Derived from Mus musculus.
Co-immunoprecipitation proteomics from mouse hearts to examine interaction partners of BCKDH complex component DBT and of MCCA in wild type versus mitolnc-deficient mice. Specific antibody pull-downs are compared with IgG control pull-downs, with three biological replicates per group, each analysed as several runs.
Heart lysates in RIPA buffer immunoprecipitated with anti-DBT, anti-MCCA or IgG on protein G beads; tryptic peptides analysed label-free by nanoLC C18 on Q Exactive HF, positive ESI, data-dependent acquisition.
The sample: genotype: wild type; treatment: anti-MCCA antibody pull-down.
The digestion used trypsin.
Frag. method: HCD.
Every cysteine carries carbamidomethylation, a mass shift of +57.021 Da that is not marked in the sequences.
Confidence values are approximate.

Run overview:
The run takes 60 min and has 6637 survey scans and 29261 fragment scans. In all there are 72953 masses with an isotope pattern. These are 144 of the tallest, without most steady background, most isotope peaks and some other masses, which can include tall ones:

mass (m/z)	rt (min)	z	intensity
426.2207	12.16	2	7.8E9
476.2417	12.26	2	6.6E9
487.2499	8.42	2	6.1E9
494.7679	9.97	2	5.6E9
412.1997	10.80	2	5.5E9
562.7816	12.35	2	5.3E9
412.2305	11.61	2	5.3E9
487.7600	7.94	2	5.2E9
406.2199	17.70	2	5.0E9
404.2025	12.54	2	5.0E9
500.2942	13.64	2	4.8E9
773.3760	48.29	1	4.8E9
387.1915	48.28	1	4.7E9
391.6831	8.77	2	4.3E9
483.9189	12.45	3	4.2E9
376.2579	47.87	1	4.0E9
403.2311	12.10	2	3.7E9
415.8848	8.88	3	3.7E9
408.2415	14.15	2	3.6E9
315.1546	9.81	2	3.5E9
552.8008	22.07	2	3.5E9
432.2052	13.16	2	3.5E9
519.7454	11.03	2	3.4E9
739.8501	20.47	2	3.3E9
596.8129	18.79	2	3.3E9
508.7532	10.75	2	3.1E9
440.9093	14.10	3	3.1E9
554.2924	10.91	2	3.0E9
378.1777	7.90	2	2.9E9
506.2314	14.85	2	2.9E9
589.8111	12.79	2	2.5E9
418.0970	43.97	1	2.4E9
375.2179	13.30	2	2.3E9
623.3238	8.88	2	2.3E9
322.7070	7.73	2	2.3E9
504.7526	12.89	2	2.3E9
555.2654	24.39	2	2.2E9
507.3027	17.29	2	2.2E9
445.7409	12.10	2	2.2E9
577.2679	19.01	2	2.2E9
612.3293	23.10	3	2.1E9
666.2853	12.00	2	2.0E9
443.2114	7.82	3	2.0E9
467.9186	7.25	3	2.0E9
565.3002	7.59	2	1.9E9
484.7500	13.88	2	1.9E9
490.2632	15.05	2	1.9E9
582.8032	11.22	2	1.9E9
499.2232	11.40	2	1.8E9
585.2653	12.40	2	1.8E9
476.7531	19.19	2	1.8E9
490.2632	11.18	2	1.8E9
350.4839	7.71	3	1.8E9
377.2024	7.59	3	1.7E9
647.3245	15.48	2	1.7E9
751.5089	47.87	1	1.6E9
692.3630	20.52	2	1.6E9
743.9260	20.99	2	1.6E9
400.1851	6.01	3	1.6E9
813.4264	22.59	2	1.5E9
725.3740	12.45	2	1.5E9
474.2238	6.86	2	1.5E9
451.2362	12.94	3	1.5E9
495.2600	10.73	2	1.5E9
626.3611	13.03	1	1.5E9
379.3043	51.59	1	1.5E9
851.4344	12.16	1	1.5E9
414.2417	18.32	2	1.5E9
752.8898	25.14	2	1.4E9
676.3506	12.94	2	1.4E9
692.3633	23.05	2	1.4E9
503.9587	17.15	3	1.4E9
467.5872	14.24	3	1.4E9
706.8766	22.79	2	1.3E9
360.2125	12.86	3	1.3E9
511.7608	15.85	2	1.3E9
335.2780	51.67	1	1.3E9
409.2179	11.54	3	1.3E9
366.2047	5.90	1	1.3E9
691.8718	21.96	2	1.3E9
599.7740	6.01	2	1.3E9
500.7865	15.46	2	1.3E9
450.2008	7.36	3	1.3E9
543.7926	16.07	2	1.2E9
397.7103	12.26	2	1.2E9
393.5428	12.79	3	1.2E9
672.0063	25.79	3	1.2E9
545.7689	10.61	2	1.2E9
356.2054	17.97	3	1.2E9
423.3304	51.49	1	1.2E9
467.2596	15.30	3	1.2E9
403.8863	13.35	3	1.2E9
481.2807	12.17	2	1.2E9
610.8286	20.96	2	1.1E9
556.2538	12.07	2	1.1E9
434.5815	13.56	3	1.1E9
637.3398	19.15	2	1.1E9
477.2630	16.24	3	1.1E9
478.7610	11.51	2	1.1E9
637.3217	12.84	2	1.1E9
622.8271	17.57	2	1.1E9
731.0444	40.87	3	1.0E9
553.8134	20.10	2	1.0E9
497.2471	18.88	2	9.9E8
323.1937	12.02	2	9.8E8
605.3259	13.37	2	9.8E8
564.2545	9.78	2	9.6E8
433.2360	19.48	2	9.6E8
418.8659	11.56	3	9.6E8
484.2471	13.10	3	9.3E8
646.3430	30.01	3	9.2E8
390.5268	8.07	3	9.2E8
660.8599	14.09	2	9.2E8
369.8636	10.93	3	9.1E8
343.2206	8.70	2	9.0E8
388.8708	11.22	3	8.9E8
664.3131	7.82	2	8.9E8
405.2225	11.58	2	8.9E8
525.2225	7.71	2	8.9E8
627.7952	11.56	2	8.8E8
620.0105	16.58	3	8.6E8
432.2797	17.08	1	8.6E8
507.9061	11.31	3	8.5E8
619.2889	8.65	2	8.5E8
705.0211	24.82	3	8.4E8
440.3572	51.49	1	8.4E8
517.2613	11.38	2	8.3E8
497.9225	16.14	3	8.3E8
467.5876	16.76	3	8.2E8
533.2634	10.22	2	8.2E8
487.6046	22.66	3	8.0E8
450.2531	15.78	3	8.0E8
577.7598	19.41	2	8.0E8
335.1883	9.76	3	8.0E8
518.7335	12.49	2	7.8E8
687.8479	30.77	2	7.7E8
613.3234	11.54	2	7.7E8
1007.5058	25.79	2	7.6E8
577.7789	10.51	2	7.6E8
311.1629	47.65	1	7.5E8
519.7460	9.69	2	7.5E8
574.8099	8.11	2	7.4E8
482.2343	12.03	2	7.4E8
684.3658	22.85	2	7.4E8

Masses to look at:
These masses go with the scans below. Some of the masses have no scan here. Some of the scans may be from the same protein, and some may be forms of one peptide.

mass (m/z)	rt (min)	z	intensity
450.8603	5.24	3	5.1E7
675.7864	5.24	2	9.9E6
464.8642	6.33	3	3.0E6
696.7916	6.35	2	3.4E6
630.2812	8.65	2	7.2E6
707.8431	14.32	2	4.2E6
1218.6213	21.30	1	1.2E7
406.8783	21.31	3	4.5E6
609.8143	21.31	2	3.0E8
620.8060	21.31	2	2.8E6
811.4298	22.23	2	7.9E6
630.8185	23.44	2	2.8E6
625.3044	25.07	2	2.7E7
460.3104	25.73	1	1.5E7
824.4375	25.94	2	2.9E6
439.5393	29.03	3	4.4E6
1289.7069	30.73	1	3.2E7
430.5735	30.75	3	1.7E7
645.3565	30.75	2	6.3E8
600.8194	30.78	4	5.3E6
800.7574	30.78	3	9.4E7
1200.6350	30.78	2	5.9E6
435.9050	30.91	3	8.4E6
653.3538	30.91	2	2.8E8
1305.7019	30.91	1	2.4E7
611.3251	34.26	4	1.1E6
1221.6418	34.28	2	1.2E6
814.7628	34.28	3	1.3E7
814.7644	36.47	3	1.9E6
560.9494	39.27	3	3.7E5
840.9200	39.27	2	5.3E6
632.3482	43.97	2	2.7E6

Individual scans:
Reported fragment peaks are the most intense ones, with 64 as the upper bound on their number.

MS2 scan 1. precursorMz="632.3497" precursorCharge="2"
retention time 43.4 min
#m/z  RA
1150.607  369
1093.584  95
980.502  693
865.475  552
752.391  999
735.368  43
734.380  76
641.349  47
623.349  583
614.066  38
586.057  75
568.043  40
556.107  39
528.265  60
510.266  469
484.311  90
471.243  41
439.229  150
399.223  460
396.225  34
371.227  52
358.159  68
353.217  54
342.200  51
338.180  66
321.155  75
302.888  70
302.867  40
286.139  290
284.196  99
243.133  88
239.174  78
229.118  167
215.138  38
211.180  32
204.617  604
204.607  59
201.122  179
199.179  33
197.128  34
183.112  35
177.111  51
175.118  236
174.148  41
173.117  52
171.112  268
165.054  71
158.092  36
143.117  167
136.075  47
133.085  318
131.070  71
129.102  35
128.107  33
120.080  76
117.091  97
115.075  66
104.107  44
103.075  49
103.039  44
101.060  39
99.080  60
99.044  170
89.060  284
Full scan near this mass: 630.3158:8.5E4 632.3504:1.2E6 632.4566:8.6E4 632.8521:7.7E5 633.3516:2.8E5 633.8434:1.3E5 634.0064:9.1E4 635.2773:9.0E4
Top candidate: LGLDIEIATYR 99%
Peaks accounted for: 175.118 is y1 | 338.180 is y2 | 439.229 is y3 | 510.266 is y4 | 623.349 is y5 | 752.391 is y6 | 865.475 is y7 | 980.502 is y8 | 1093.584 is y9 | 1150.607 is y10 | 171.112 is b2 | 284.196 is b3 | 399.223 is b4 | 641.349 is b6 | 158.092 is y1-NH3 | 321.155 is y2-NH3 | 734.380 is y6-H2O | 735.368 is y6-NH3 | 143.117 is a2 | 371.227 is a4 | 201.122 is LD-CO internal | 215.138 is IE-CO internal | 229.118 is LD internal | 243.133 is IE internal | 286.139 is GLD internal | 342.200 is LDI internal | 358.159 is DIE internal | 471.243 is LDIE internal | 136.075 is immonium Y

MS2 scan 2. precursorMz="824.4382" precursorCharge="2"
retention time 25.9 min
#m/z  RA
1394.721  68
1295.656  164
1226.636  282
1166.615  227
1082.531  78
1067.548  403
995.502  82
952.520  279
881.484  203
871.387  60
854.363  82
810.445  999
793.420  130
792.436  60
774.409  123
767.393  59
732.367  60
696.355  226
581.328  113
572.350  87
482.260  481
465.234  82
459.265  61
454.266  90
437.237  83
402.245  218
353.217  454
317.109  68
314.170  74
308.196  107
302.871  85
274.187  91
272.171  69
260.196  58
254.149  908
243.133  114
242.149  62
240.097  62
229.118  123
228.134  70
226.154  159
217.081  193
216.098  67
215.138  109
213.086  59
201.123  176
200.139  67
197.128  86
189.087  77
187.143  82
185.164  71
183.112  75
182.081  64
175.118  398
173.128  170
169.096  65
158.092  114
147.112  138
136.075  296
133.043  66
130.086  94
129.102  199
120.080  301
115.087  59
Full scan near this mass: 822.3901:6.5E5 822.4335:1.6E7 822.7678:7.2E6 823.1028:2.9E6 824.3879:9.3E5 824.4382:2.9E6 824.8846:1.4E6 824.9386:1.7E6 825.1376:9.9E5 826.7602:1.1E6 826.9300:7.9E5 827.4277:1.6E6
Top candidate: (+26.02)-LNVEVDAAPPVDLNR 90%
Peaks accounted for: 175.118 is y1 | 402.245 is y3 | 810.445 is y7 | 881.484 is y8 | 952.520 is y9 | 1067.548 is y10 | 1166.615 is y11 | 1295.656 is y12 | 1394.721 is y13 | 254.149 is b2 | 353.217 is b3 | 482.260 is b4 | 581.328 is b5 | 696.355 is b6 | 767.393 is b7 | 158.092 is y1-NH3 | 792.436 is y7-H2O | 793.420 is y7-NH3 | 465.234 is b4-NH3 | 226.154 is a2 | 454.266 is a4 | 169.096 is AP internal | 197.128 is PV internal | 200.139 is LN-CO internal | 201.123 is VE-CO internal | 228.134 is LN internal | 229.118 is VE internal

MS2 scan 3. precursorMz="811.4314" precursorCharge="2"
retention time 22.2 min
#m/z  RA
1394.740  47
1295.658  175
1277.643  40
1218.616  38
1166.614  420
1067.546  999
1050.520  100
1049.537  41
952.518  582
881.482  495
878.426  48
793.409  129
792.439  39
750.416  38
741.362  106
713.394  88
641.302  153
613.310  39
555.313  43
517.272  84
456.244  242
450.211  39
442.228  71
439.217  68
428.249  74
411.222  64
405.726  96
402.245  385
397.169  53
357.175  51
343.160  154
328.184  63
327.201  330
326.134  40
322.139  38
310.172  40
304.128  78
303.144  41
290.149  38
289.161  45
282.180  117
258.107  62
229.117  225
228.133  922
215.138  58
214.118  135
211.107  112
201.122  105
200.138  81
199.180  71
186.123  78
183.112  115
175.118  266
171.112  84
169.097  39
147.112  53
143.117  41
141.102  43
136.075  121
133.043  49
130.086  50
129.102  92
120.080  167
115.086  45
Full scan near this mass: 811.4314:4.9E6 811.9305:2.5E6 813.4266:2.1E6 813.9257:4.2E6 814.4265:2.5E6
Relative to scan 2, this peptide measures about 26.01 Da lighter. Shared peaks include that scan's y1, y3, y8, y9, y10, y11 and y12. Shifted by that mass: scan 2's b2 to 228.133, b3 to 327.201, b4 to 456.244, b5 to 555.313.
Top candidate: LNVEVDAAPPVDLNR 99%
Peaks accounted for: 175.118 is y1 | 289.161 is y2 | 402.245 is y3 | 517.272 is y4 | 713.394 is y6 | 405.726 is y7^2+ | 881.482 is y8 | 952.518 is y9 | 1067.546 is y10 | 1166.614 is y11 | 1295.658 is y12 | 228.133 is b2 | 327.201 is b3 | 456.244 is b4 | 555.313 is b5 | 792.439 is y7-H2O | 1049.537 is y10-H2O | 1050.520 is y10-NH3 | 1277.643 is y12-H2O | 211.107 is b2-NH3 | 310.172 is b3-NH3 | 439.217 is b4-NH3 | 200.138 is a2 | 428.249 is a4 | 141.102 is AP-CO internal | 169.097 is AP internal | 186.123 is NV-CO internal | 201.122 is VE-CO internal | 214.118 is NV internal | 229.117 is VE internal | 258.107 is DAA internal | 328.184 is VEV internal | 343.160 is NVE internal | 357.175 is VDAA internal | 442.228 is NVEV internal

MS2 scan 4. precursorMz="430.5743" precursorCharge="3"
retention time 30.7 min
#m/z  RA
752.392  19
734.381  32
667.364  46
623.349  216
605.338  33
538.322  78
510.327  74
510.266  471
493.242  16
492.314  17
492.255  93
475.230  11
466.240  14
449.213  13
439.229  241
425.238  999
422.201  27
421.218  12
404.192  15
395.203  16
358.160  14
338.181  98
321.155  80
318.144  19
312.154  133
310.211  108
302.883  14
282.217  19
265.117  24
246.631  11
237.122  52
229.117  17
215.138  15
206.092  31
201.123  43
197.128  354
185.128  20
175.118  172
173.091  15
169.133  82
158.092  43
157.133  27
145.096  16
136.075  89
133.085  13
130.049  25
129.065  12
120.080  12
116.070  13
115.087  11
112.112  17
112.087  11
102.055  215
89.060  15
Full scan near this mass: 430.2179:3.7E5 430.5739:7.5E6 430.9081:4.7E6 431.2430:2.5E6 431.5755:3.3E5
Relative to scan 1, this peptide measures about 26.02 Da heavier. Recurring here: that scan's y1, y2, y3, y4, y5 and y6. Shifted by that mass: that scan's b2 to 197.128, b3 to 310.211, b4 to 425.238, b6 to 667.364.
Top candidate: (+26.02)-LGLDIEIATYR 90%
Peaks accounted for: 175.118 is y1 | 338.181 is y2 | 439.229 is y3 | 510.266 is y4 | 623.349 is y5 | 752.392 is y6 | 197.128 is b2 | 310.211 is b3 | 425.238 is b4 | 538.322 is b5 | 667.364 is b6 | 158.092 is y1-NH3 | 321.155 is y2-NH3 | 421.218 is y3-H2O | 422.201 is y3-NH3 | 492.255 is y4-H2O | 493.242 is y4-NH3 | 246.631 is y4-H2O^2+ | 605.338 is y5-H2O | 734.381 is y6-H2O | 112.112 is a1 | 169.133 is a2 | 282.217 is a3 | 510.327 is a5 | 145.096 is AT-CO internal | 157.133 is IA-CO internal | 173.091 is AT internal | 185.128 is IA internal | 201.123 is LD-CO internal | 229.117 is LD internal | 237.122 is TY-CO internal | 265.117 is TY internal | 358.160 is DIE internal | 102.055 is immonium E | 112.087 is immonium R-NH3 | 136.075 is immonium Y

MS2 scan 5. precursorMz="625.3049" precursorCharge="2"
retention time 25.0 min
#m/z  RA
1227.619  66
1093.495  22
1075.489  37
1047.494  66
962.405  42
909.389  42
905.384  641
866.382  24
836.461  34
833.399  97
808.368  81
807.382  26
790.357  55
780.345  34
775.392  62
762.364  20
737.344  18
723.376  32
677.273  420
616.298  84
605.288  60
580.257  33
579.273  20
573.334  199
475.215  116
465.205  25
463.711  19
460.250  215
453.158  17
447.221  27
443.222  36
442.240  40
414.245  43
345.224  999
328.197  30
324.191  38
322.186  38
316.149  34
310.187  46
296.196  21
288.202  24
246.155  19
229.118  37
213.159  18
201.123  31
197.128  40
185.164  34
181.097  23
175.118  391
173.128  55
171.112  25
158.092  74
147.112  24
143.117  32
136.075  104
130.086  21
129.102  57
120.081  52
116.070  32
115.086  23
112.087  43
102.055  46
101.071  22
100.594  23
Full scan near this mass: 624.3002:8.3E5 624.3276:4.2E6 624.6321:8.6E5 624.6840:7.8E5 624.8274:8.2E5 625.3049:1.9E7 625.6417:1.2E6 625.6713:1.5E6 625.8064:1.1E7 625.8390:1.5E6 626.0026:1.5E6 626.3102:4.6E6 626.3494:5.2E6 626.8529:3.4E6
Top candidate: no reliable match

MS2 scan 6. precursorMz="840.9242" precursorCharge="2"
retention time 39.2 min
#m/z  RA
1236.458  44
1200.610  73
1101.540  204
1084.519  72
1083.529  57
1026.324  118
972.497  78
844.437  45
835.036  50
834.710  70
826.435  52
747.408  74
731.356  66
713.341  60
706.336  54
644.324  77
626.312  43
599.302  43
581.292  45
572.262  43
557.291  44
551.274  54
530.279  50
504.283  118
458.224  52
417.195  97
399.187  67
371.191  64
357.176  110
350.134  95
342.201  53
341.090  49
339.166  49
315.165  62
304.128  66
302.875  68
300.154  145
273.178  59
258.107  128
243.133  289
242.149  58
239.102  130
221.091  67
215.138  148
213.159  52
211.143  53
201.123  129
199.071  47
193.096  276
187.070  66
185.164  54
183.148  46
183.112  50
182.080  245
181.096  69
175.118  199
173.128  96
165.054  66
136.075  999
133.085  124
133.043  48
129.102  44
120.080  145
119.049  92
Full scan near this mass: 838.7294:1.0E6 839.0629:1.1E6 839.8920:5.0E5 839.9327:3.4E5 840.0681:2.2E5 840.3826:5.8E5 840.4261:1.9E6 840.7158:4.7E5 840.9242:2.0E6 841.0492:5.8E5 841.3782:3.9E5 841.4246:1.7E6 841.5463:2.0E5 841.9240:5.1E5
Top candidate: LSSELNSLQEVLEGY 90%
Peaks accounted for: 182.080 is y1 | 239.102 is y2 | 201.123 is b2 | 417.195 is b4 | 530.279 is b5 | 644.324 is b6 | 731.356 is b7 | 844.437 is b8 | 972.497 is b9 | 1101.540 is b10 | 1200.610 is b11 | 221.091 is y2-H2O | 350.134 is y3-H2O | 183.112 is b2-H2O | 399.187 is b4-H2O | 626.312 is b6-H2O | 713.341 is b7-H2O | 826.435 is b8-H2O | 1083.529 is b10-H2O | 1084.519 is b10-NH3 | 173.128 is a2 | 185.164 is VL-CO internal | 187.070 is EG internal | 213.159 is VL internal | 215.138 is EL-CO internal | 242.149 is LQ internal | 243.133 is EL internal | 258.107 is QE internal | 300.154 is LEG internal | 315.165 is LNS internal | 339.166 is ELN-H2O internal | 342.201 is EVL internal | 357.176 is ELN internal | 371.191 is LQE internal | 458.224 is SLQE internal | 136.075 is immonium Y

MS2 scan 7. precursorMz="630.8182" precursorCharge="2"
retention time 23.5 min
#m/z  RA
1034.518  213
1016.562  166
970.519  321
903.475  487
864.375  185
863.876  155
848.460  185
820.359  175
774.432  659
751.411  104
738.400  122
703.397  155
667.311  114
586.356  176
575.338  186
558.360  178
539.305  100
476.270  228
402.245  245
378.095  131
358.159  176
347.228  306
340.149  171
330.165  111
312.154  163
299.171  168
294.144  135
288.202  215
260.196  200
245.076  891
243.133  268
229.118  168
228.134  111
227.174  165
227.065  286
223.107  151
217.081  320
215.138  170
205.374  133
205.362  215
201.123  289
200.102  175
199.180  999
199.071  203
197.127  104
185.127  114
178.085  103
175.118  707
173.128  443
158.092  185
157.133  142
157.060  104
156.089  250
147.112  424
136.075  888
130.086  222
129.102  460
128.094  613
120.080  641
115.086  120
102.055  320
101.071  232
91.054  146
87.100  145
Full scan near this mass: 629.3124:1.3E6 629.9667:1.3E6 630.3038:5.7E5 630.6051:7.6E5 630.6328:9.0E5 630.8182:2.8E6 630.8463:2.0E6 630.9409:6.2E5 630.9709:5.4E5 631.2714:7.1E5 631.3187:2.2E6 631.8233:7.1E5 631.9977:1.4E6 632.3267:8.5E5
Top candidate: (+42.01)-SDLEAQVESLK 70%
Peaks accounted for: 147.112 is y1 | 260.196 is y2 | 347.228 is y3 | 476.270 is y4 | 575.338 is y5 | 703.397 is y6 | 774.432 is y7 | 903.475 is y8 | 1016.562 is y9 | 245.076 is b2 | 358.159 is b3 | 129.102 is y1-H2O | 130.086 is y1-NH3 | 227.065 is b2-H2O | 340.149 is b3-H2O | 102.055 is a1 | 217.081 is a2 | 330.165 is a3 | 299.171 is AQV internal | 101.071 is immonium Q

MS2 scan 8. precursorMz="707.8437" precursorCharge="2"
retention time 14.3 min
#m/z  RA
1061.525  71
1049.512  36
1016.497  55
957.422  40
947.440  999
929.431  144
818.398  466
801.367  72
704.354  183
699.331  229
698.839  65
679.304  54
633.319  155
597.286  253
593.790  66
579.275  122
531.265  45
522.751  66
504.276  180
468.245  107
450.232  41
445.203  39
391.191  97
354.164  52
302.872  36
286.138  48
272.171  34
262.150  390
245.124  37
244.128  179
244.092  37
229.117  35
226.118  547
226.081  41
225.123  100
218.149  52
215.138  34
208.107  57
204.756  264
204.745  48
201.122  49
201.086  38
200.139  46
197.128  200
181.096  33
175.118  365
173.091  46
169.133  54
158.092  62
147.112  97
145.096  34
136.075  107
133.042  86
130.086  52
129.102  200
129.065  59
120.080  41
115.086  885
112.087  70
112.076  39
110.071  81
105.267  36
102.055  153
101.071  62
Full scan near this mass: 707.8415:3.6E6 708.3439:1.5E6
Top candidate: QLEPENAELESR 75%
Peaks accounted for: 175.118 is y1 | 262.150 is y2 | 391.191 is y3 | 504.276 is y4 | 633.319 is y5 | 704.354 is y6 | 818.398 is y7 | 947.440 is y8 | 522.751 is y9^2+ | 468.245 is b4 | 597.286 is b5 | 158.092 is y1-NH3 | 245.124 is y2-NH3 | 801.367 is y7-NH3 | 929.431 is y8-H2O | 225.123 is b2-NH3 | 354.164 is b3-NH3 | 450.232 is b4-H2O | 579.275 is b5-H2O | 101.071 is a1 | 698.839 is precursor-H2O^2+ | 699.331 is precursor-NH3^2+ | 173.091 is AE-CO internal | 201.086 is AE internal | 226.081 is EN-H2O internal | 244.092 is EN internal | 102.055 is immonium E | 112.087 is immonium R-NH3

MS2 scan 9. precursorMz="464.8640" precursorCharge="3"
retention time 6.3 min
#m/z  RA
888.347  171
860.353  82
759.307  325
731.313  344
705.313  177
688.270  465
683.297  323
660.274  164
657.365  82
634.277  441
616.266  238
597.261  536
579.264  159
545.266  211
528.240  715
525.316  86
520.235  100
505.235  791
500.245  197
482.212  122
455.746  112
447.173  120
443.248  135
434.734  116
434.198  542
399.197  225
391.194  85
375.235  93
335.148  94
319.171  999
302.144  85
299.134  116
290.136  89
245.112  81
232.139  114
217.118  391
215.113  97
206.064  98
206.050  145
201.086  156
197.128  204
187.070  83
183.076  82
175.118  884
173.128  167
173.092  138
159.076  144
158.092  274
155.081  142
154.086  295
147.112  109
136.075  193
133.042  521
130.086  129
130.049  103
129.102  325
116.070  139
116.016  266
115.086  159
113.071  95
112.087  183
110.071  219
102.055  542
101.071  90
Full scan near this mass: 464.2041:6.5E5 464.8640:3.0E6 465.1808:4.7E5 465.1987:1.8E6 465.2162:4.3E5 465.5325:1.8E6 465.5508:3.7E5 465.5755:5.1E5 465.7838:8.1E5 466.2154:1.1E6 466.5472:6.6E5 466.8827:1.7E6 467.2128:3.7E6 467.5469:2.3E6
Top candidate: (+42.01)-REAECAEADSGR 85%
Peaks accounted for: 175.118 is y1 | 232.139 is y2 | 319.171 is y3 | 434.198 is y4 | 505.235 is y5 | 634.277 is y6 | 705.313 is y7 | 399.197 is b3 | 528.240 is b4 | 688.270 is b5 | 759.307 is b6 | 888.347 is b7 | 158.092 is y1-NH3 | 215.113 is y2-NH3 | 302.144 is y3-NH3 | 616.266 is y6-H2O | 500.245 is a4 | 660.274 is a5 | 731.313 is a6 | 860.353 is a7 | 159.076 is AD-CO internal | 173.092 is EA-CO internal | 183.076 is EA-H2O internal | 187.070 is AD internal | 201.086 is EA internal | 102.055 is immonium E | 112.087 is immonium R-NH3 | 133.042 is immonium C(cam)

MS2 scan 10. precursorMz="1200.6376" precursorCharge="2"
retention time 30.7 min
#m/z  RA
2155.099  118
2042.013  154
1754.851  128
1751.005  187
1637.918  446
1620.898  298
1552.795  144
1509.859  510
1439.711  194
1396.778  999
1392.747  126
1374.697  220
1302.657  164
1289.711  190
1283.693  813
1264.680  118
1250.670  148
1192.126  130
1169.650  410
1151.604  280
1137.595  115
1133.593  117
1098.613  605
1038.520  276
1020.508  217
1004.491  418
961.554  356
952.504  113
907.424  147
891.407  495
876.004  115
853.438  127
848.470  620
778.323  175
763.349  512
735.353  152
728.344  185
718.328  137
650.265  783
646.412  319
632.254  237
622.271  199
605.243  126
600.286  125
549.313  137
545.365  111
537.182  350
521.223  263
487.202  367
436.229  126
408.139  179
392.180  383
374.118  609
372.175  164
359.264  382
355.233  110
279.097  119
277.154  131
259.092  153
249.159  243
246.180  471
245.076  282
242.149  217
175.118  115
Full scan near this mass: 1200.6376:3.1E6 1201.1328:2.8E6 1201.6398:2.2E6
Top candidate: LYDEEIQILNAHISDTSVIVK 99%
Peaks accounted for: 246.180 is y2 | 359.264 is y3 | 545.365 is y5 | 646.412 is y6 | 848.470 is y8 | 961.554 is y9 | 1098.613 is y10 | 1169.650 is y11 | 1283.693 is y12 | 1396.778 is y13 | 1509.859 is y14 | 1637.918 is y15 | 1751.005 is y16 | 876.004 is y16^2+ | 277.154 is b2 | 392.180 is b3 | 521.223 is b4 | 650.265 is b5 | 763.349 is b6 | 891.407 is b7 | 1004.491 is b8 | 1302.657 is b11 | 1439.711 is b12 | 1552.795 is b13 | 1754.851 is b15 | 2042.013 is b18 | 2155.099 is b19 | 1620.898 is y15-NH3 | 632.254 is b5-H2O | 249.159 is a2 | 622.271 is a5 | 735.353 is a6 | 1192.126 is precursor-NH3^2+ | 242.149 is IQ internal | 245.076 is DE internal | 259.092 is EE internal | 279.097 is YD internal | 355.233 is IQI internal | 372.175 is EEI internal | 374.118 is DEE internal | 408.139 is YDE internal | 436.229 is LNAH internal | 487.202 is DEEI internal | 537.182 is YDEE internal

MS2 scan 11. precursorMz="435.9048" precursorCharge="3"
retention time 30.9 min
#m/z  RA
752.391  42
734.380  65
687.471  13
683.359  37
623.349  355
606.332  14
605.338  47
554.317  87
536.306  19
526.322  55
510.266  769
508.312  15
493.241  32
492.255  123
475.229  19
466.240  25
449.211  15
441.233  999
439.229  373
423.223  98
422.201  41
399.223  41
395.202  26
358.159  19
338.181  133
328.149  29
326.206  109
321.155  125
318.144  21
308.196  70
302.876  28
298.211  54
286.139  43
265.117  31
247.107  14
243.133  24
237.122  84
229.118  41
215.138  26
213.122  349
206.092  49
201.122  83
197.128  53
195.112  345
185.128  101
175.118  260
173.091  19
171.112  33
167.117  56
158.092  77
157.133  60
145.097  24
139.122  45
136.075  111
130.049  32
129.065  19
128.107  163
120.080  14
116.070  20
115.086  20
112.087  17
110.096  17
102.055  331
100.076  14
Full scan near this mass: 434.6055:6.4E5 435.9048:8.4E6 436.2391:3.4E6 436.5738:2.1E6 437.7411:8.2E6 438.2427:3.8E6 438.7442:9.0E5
Relative to scan 1, the neutral mass is about 42.01 Da heavier. Shared peaks include scan 1's y1, y2, y3, y4, y5 and y6. Shifted by that mass: scan 1's b2 to 213.122, b3 to 326.206, b4 to 441.233, b6 to 683.359.
Top candidate: (+42.01)-LGLDIEIATYR 90%
Peaks accounted for: 175.118 is y1 | 338.181 is y2 | 439.229 is y3 | 510.266 is y4 | 623.349 is y5 | 752.391 is y6 | 213.122 is b2 | 326.206 is b3 | 441.233 is b4 | 554.317 is b5 | 683.359 is b6 | 158.092 is y1-NH3 | 321.155 is y2-NH3 | 422.201 is y3-NH3 | 492.255 is y4-H2O | 493.241 is y4-NH3 | 605.338 is y5-H2O | 734.380 is y6-H2O | 195.112 is b2-H2O | 308.196 is b3-H2O | 423.223 is b4-H2O | 536.306 is b5-H2O | 128.107 is a1 | 185.128 is a2 | 298.211 is a3 | 526.322 is a5 | 145.097 is AT-CO internal | 171.112 is GL internal | 173.091 is AT internal | 201.122 is LD-CO internal | 215.138 is IE-CO internal | 229.118 is LD internal | 237.122 is TY-CO internal | 243.133 is IE internal | 247.107 is TY-H2O internal | 265.117 is TY internal | 286.139 is GLD internal | 358.159 is DIE internal | 399.223 is GLDI internal | 102.055 is immonium E | 112.087 is immonium R-NH3 | 136.075 is immonium Y

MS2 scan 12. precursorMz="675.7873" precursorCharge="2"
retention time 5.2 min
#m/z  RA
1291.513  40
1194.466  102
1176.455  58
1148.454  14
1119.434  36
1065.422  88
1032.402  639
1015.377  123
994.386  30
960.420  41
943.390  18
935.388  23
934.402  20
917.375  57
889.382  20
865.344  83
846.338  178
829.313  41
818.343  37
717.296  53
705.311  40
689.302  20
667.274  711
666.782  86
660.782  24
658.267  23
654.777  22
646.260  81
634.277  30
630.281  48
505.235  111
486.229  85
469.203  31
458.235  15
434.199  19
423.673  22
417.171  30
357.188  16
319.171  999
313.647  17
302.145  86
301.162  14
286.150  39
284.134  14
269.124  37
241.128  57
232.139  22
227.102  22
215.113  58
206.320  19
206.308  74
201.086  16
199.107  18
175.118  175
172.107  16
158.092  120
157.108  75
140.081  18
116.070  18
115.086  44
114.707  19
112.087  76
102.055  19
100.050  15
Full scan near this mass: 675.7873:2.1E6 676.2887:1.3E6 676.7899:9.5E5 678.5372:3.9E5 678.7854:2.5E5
Against scan 9, the neutral mass is about 42.01 Da lighter. Recurring here: that scan's y1, y2, y3, y4, y5, y6 and y7. Shifted by that mass: that scan's b3 to 357.188, b4 to 486.229, b5 to 646.260, b6 to 717.296, b7 to 846.338.
Top candidate: REAECAEADSGR 99%
Peaks accounted for: 175.118 is y1 | 232.139 is y2 | 319.171 is y3 | 434.199 is y4 | 505.235 is y5 | 634.277 is y6 | 705.311 is y7 | 865.344 is y8 | 994.386 is y9 | 1065.422 is y10 | 1194.466 is y11 | 286.150 is b2 | 357.188 is b3 | 486.229 is b4 | 646.260 is b5 | 717.296 is b6 | 846.338 is b7 | 423.673 is b7^2+ | 917.375 is b8 | 1032.402 is b9 | 1119.434 is b10 | 1176.455 is b11 | 157.108 is y1-H2O | 158.092 is y1-NH3 | 215.113 is y2-NH3 | 301.162 is y3-H2O | 302.145 is y3-NH3 | 417.171 is y4-NH3 | 269.124 is b2-NH3 | 469.203 is b4-NH3 | 829.313 is b7-NH3 | 1015.377 is b9-NH3 | 458.235 is a4 | 689.302 is a6 | 818.343 is a7 | 889.382 is a8 | 1148.454 is a11 | 666.782 is precursor-H2O^2+ | 667.274 is precursor-NH3^2+ | 201.086 is EA internal | 102.055 is immonium E | 112.087 is immonium R-NH3

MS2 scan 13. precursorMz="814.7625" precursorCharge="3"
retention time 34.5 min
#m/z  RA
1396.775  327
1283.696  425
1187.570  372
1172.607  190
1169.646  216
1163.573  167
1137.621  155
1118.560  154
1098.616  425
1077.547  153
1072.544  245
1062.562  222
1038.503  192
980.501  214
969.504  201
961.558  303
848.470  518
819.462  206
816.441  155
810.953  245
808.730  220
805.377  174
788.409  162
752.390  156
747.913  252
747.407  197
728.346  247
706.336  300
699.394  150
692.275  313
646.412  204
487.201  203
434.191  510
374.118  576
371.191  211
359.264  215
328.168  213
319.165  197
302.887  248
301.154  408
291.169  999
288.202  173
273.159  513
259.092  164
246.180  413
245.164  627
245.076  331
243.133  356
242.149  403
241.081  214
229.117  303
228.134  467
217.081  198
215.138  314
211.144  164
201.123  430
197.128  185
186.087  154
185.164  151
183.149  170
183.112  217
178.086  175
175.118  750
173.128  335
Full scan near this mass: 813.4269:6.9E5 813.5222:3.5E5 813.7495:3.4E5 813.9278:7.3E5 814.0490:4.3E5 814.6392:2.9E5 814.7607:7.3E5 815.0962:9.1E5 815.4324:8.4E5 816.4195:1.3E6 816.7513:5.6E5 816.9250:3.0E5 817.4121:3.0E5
Against scan 10, the neutral mass is about 42.01 Da heavier. Shared peaks include scan 10's y3, y6, y8, y9, y10, y11, y12 and y13. Moved by the same mass: scan 10's b2 to 319.165, b3 to 434.191, b5 to 692.275.
Top candidate: (+42.01)-LYDEEIQILNAHISDTSVIVK 85%
Peaks accounted for: 246.180 is y2 | 359.264 is y3 | 646.412 is y6 | 848.470 is y8 | 961.558 is y9 | 1098.616 is y10 | 1169.646 is y11 | 1283.696 is y12 | 1396.775 is y13 | 819.462 is y15^2+ | 1062.562 is y19^2+ | 319.165 is b2 | 434.191 is b3 | 692.275 is b5 | 810.953 is y15-NH3^2+ | 301.154 is b2-H2O | 291.169 is a2 | 371.191 is EIQ internal | 374.118 is DEE internal | 487.201 is DEEI internal

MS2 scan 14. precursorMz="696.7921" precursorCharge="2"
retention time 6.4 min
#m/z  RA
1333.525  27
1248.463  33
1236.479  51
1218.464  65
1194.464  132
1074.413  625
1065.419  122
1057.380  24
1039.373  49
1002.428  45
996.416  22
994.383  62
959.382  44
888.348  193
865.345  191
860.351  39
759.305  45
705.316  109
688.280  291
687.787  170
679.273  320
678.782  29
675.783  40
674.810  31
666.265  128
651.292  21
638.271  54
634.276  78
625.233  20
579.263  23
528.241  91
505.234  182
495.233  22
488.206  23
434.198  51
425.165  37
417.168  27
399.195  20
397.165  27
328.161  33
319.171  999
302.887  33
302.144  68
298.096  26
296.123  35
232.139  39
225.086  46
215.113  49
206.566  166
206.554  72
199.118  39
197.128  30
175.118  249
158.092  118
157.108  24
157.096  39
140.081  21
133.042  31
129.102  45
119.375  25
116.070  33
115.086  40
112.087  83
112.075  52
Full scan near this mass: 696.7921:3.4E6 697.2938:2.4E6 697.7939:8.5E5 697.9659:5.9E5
The same neutral mass as scan 9, at another charge and at about the same time. Recurring here: scan 9's b7, y1, y2, y3, y4, y5, y6 and y7.
Top candidate: (+42.01)-REAECAEADSGR 80%
Peaks accounted for: 175.118 is y1 | 232.139 is y2 | 319.171 is y3 | 434.198 is y4 | 505.234 is y5 | 634.276 is y6 | 705.316 is y7 | 865.345 is y8 | 994.383 is y9 | 1065.419 is y10 | 1194.464 is y11 | 199.118 is b1 | 328.161 is b2 | 399.195 is b3 | 528.241 is b4 | 759.305 is b6 | 888.348 is b7 | 959.382 is b8 | 1074.413 is b9 | 1218.464 is b11 | 157.108 is y1-H2O | 158.092 is y1-NH3 | 215.113 is y2-NH3 | 302.144 is y3-NH3 | 417.168 is y4-NH3 | 488.206 is y5-NH3 | 1057.380 is b9-NH3 | 860.351 is a7 | 687.787 is precursor-H2O^2+ | 112.087 is immonium R-NH3 | 133.042 is immonium C(cam)

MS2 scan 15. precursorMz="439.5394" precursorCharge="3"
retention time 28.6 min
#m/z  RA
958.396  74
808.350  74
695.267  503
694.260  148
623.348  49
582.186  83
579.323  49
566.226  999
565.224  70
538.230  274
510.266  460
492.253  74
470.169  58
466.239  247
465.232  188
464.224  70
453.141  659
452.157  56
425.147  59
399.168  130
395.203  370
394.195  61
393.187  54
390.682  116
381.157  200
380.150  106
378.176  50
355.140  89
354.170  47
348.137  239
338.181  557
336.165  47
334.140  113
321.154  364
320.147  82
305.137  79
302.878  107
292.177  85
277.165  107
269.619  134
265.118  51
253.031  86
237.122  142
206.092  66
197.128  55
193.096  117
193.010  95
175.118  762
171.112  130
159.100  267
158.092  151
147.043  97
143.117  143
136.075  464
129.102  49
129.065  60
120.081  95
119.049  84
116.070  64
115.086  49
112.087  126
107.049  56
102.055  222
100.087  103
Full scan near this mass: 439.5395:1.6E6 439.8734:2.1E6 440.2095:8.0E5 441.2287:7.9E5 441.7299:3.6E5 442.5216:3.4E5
Compared with scan 1, the neutral mass is about 52.91 Da heavier. Shared peaks include that scan's b2, y1, y2, y4 and y5. Moved by the same mass: that scan's b6 to 694.260.
Top candidate: LGLDIEIATYR plus an iron(III) ion in place of three protons (+52.911 Da), site not determined 90%
Peaks accounted for: 175.118 is y1 | 338.181 is y2 | 510.266 is y4 | 623.348 is y5 | 171.112 is b2 | 694.260 is b6 | 158.092 is y1-NH3 | 321.154 is y2-NH3 | 492.253 is y4-H2O | 143.117 is a2 | 102.055 is immonium E | 112.087 is immonium R-NH3 | 136.075 is immonium Y

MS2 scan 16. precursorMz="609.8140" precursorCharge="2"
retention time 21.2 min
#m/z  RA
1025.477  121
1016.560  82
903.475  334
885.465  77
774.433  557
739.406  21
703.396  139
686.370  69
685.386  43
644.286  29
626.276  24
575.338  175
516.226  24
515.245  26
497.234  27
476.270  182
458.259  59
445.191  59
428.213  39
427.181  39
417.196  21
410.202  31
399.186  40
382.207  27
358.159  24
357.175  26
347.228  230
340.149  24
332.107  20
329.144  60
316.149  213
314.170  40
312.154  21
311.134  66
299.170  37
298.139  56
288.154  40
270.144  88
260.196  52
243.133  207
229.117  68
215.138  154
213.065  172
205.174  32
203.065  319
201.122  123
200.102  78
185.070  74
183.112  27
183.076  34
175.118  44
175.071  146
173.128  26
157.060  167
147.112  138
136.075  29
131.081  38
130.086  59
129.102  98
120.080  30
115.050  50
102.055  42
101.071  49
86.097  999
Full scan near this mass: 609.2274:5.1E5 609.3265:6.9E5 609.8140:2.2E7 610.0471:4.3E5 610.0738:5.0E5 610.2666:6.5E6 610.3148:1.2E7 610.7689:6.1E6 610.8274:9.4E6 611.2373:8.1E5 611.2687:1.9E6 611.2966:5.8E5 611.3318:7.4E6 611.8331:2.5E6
Top candidate: SDLEAQVESLK 99%
Peaks accounted for: 147.112 is y1 | 260.196 is y2 | 347.228 is y3 | 476.270 is y4 | 575.338 is y5 | 703.396 is y6 | 774.433 is y7 | 903.475 is y8 | 1016.560 is y9 | 203.065 is b2 | 316.149 is b3 | 445.191 is b4 | 516.226 is b5 | 644.286 is b6 | 129.102 is y1-H2O | 130.086 is y1-NH3 | 458.259 is y4-H2O | 685.386 is y6-H2O | 686.370 is y6-NH3 | 885.465 is y8-H2O | 298.139 is b3-H2O | 427.181 is b4-H2O | 626.276 is b6-H2O | 175.071 is a2 | 288.154 is a3 | 417.196 is a4 | 173.128 is SL-CO internal | 183.112 is SL-H2O internal | 200.102 is AQ internal | 201.122 is SL internal | 215.138 is LE-CO internal | 229.117 is DL internal | 243.133 is LE internal | 299.170 is AQV internal | 311.134 is EAQ-H2O internal | 314.170 is LEA internal | 329.144 is EAQ internal | 340.149 is DLE-H2O internal | 357.175 is QVE internal | 358.159 is DLE internal | 428.213 is EAQV internal | 86.097 is immonium L/I | 101.071 is immonium Q | 102.055 is immonium E

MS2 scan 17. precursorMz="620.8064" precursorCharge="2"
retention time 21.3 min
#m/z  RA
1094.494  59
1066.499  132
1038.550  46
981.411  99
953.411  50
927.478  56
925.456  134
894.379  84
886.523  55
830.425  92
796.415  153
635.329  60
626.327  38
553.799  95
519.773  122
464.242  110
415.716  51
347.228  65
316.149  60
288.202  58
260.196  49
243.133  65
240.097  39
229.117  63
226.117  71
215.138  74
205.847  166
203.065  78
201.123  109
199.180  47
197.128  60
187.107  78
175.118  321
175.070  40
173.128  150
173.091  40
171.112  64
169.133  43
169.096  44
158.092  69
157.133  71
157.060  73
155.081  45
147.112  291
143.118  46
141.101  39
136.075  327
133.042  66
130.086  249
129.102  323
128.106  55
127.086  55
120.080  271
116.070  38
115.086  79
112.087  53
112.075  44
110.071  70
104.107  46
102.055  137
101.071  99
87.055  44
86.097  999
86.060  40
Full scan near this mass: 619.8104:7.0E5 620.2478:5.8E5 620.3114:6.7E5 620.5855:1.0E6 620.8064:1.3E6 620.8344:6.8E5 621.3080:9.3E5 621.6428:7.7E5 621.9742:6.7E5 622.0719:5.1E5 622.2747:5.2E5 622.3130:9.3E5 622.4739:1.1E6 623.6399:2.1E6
Against scan 16, the neutral mass is about 21.98 Da heavier. The peaks in common include scan 16's b2, b3, y1, y2 and y3. Moved by the same mass: scan 16's y7 to 796.415, y8 to 925.456.
Top candidate: SDLEAQVESLK with a sodium ion in place of a proton (+21.982 Da) (unlocalised) 90%
Peaks accounted for: 147.112 is y1 | 260.196 is y2 | 347.228 is y3 | 796.415 is y7 | 925.456 is y8 | 519.773 is y9^2+ | 203.065 is b2 | 316.149 is b3 | 894.379 is b8 | 981.411 is b9 | 1094.494 is b10 | 129.102 is y1-H2O | 130.086 is y1-NH3 | 175.070 is a2 | 953.411 is a9 | 1066.499 is a10 | 86.097 is immonium L/I | 101.071 is immonium Q | 102.055 is immonium E

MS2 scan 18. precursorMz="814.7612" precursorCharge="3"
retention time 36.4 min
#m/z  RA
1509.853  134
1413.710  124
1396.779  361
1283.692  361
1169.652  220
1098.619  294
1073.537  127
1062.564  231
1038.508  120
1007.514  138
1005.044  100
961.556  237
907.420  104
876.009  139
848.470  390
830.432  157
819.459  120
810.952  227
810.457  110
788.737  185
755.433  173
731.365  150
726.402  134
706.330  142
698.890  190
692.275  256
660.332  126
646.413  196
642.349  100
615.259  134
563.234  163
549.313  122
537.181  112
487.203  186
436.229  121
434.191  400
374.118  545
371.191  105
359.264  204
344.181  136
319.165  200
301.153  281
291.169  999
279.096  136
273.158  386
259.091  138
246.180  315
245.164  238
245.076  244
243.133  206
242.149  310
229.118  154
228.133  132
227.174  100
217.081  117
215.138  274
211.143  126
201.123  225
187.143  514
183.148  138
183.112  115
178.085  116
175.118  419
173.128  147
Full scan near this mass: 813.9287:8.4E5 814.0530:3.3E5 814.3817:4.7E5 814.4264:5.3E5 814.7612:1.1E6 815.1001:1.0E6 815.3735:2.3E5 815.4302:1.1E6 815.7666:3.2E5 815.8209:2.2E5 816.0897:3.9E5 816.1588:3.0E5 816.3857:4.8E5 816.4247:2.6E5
The same precursor as scan 13, but 2 min later. The peaks in common include that scan's y8, y9, y10, y11, y12, y13, y15^2+ and y19^2+.
Top candidate: (+42.01)-LYDEEIQILNAHISDTSVIVK 85%
Peaks accounted for: 246.180 is y2 | 359.264 is y3 | 646.413 is y6 | 848.470 is y8 | 961.556 is y9 | 1098.619 is y10 | 1169.652 is y11 | 1283.692 is y12 | 642.349 is y12^2+ | 1396.779 is y13 | 698.890 is y13^2+ | 1509.853 is y14 | 755.433 is y14^2+ | 819.459 is y15^2+ | 876.009 is y16^2+ | 1005.044 is y18^2+ | 1062.564 is y19^2+ | 319.165 is b2 | 434.191 is b3 | 563.234 is b4 | 692.275 is b5 | 810.457 is y15-H2O^2+ | 810.952 is y15-NH3^2+ | 301.153 is b2-H2O | 291.169 is a2 | 173.128 is IS-CO internal | 183.112 is IS-H2O internal | 201.123 is IS internal | 215.138 is EI-CO internal | 217.081 is DT internal | 227.174 is IL internal | 228.133 is LN internal | 242.149 is IQ internal | 243.133 is EI internal | 245.076 is DE internal | 259.091 is EE internal | 279.096 is YD internal | 371.191 is EIQ internal | 374.118 is DEE internal | 436.229 is LNAH internal | 487.203 is DEEI internal | 537.181 is YDEE internal

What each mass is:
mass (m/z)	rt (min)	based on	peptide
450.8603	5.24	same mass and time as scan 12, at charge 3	REAECAEADSGR
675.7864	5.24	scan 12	REAECAEADSGR
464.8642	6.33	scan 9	(+42.01)-REAECAEADSGR
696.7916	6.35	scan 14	(+42.01)-REAECAEADSGR (uncertain)
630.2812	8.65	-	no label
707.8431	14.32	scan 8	QLEPENAELESR (uncertain)
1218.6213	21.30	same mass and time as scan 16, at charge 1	SDLEAQVESLK
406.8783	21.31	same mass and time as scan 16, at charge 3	SDLEAQVESLK
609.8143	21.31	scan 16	SDLEAQVESLK
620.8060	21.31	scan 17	SDLEAQVESLK plus a sodium ion in place of a proton (+21.982 Da), site not determined
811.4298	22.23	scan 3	LNVEVDAAPPVDLNR
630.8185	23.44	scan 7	(+42.01)-SDLEAQVESLK (uncertain)
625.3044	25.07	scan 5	no label
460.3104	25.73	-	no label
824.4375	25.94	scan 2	(+26.02)-LNVEVDAAPPVDLNR
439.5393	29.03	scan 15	LGLDIEIATYR and an iron(III) ion in place of three protons (+52.911 Da), position not fixed by the fragments
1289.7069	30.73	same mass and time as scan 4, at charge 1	(+26.02)-LGLDIEIATYR
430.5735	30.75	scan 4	(+26.02)-LGLDIEIATYR
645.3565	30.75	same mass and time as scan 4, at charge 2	(+26.02)-LGLDIEIATYR
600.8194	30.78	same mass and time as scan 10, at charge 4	LYDEEIQILNAHISDTSVIVK
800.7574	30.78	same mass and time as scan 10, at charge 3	LYDEEIQILNAHISDTSVIVK
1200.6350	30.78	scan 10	LYDEEIQILNAHISDTSVIVK
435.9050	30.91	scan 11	(+42.01)-LGLDIEIATYR
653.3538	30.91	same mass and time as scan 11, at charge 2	(+42.01)-LGLDIEIATYR
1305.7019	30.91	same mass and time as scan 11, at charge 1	(+42.01)-LGLDIEIATYR
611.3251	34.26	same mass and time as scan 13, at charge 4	(+42.01)-LYDEEIQILNAHISDTSVIVK
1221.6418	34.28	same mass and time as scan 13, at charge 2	(+42.01)-LYDEEIQILNAHISDTSVIVK
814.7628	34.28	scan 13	(+42.01)-LYDEEIQILNAHISDTSVIVK
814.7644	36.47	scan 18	(+42.01)-LYDEEIQILNAHISDTSVIVK
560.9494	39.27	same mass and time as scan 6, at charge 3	LSSELNSLQEVLEGY
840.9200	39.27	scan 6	LSSELNSLQEVLEGY
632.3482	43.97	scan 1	LGLDIEIATYR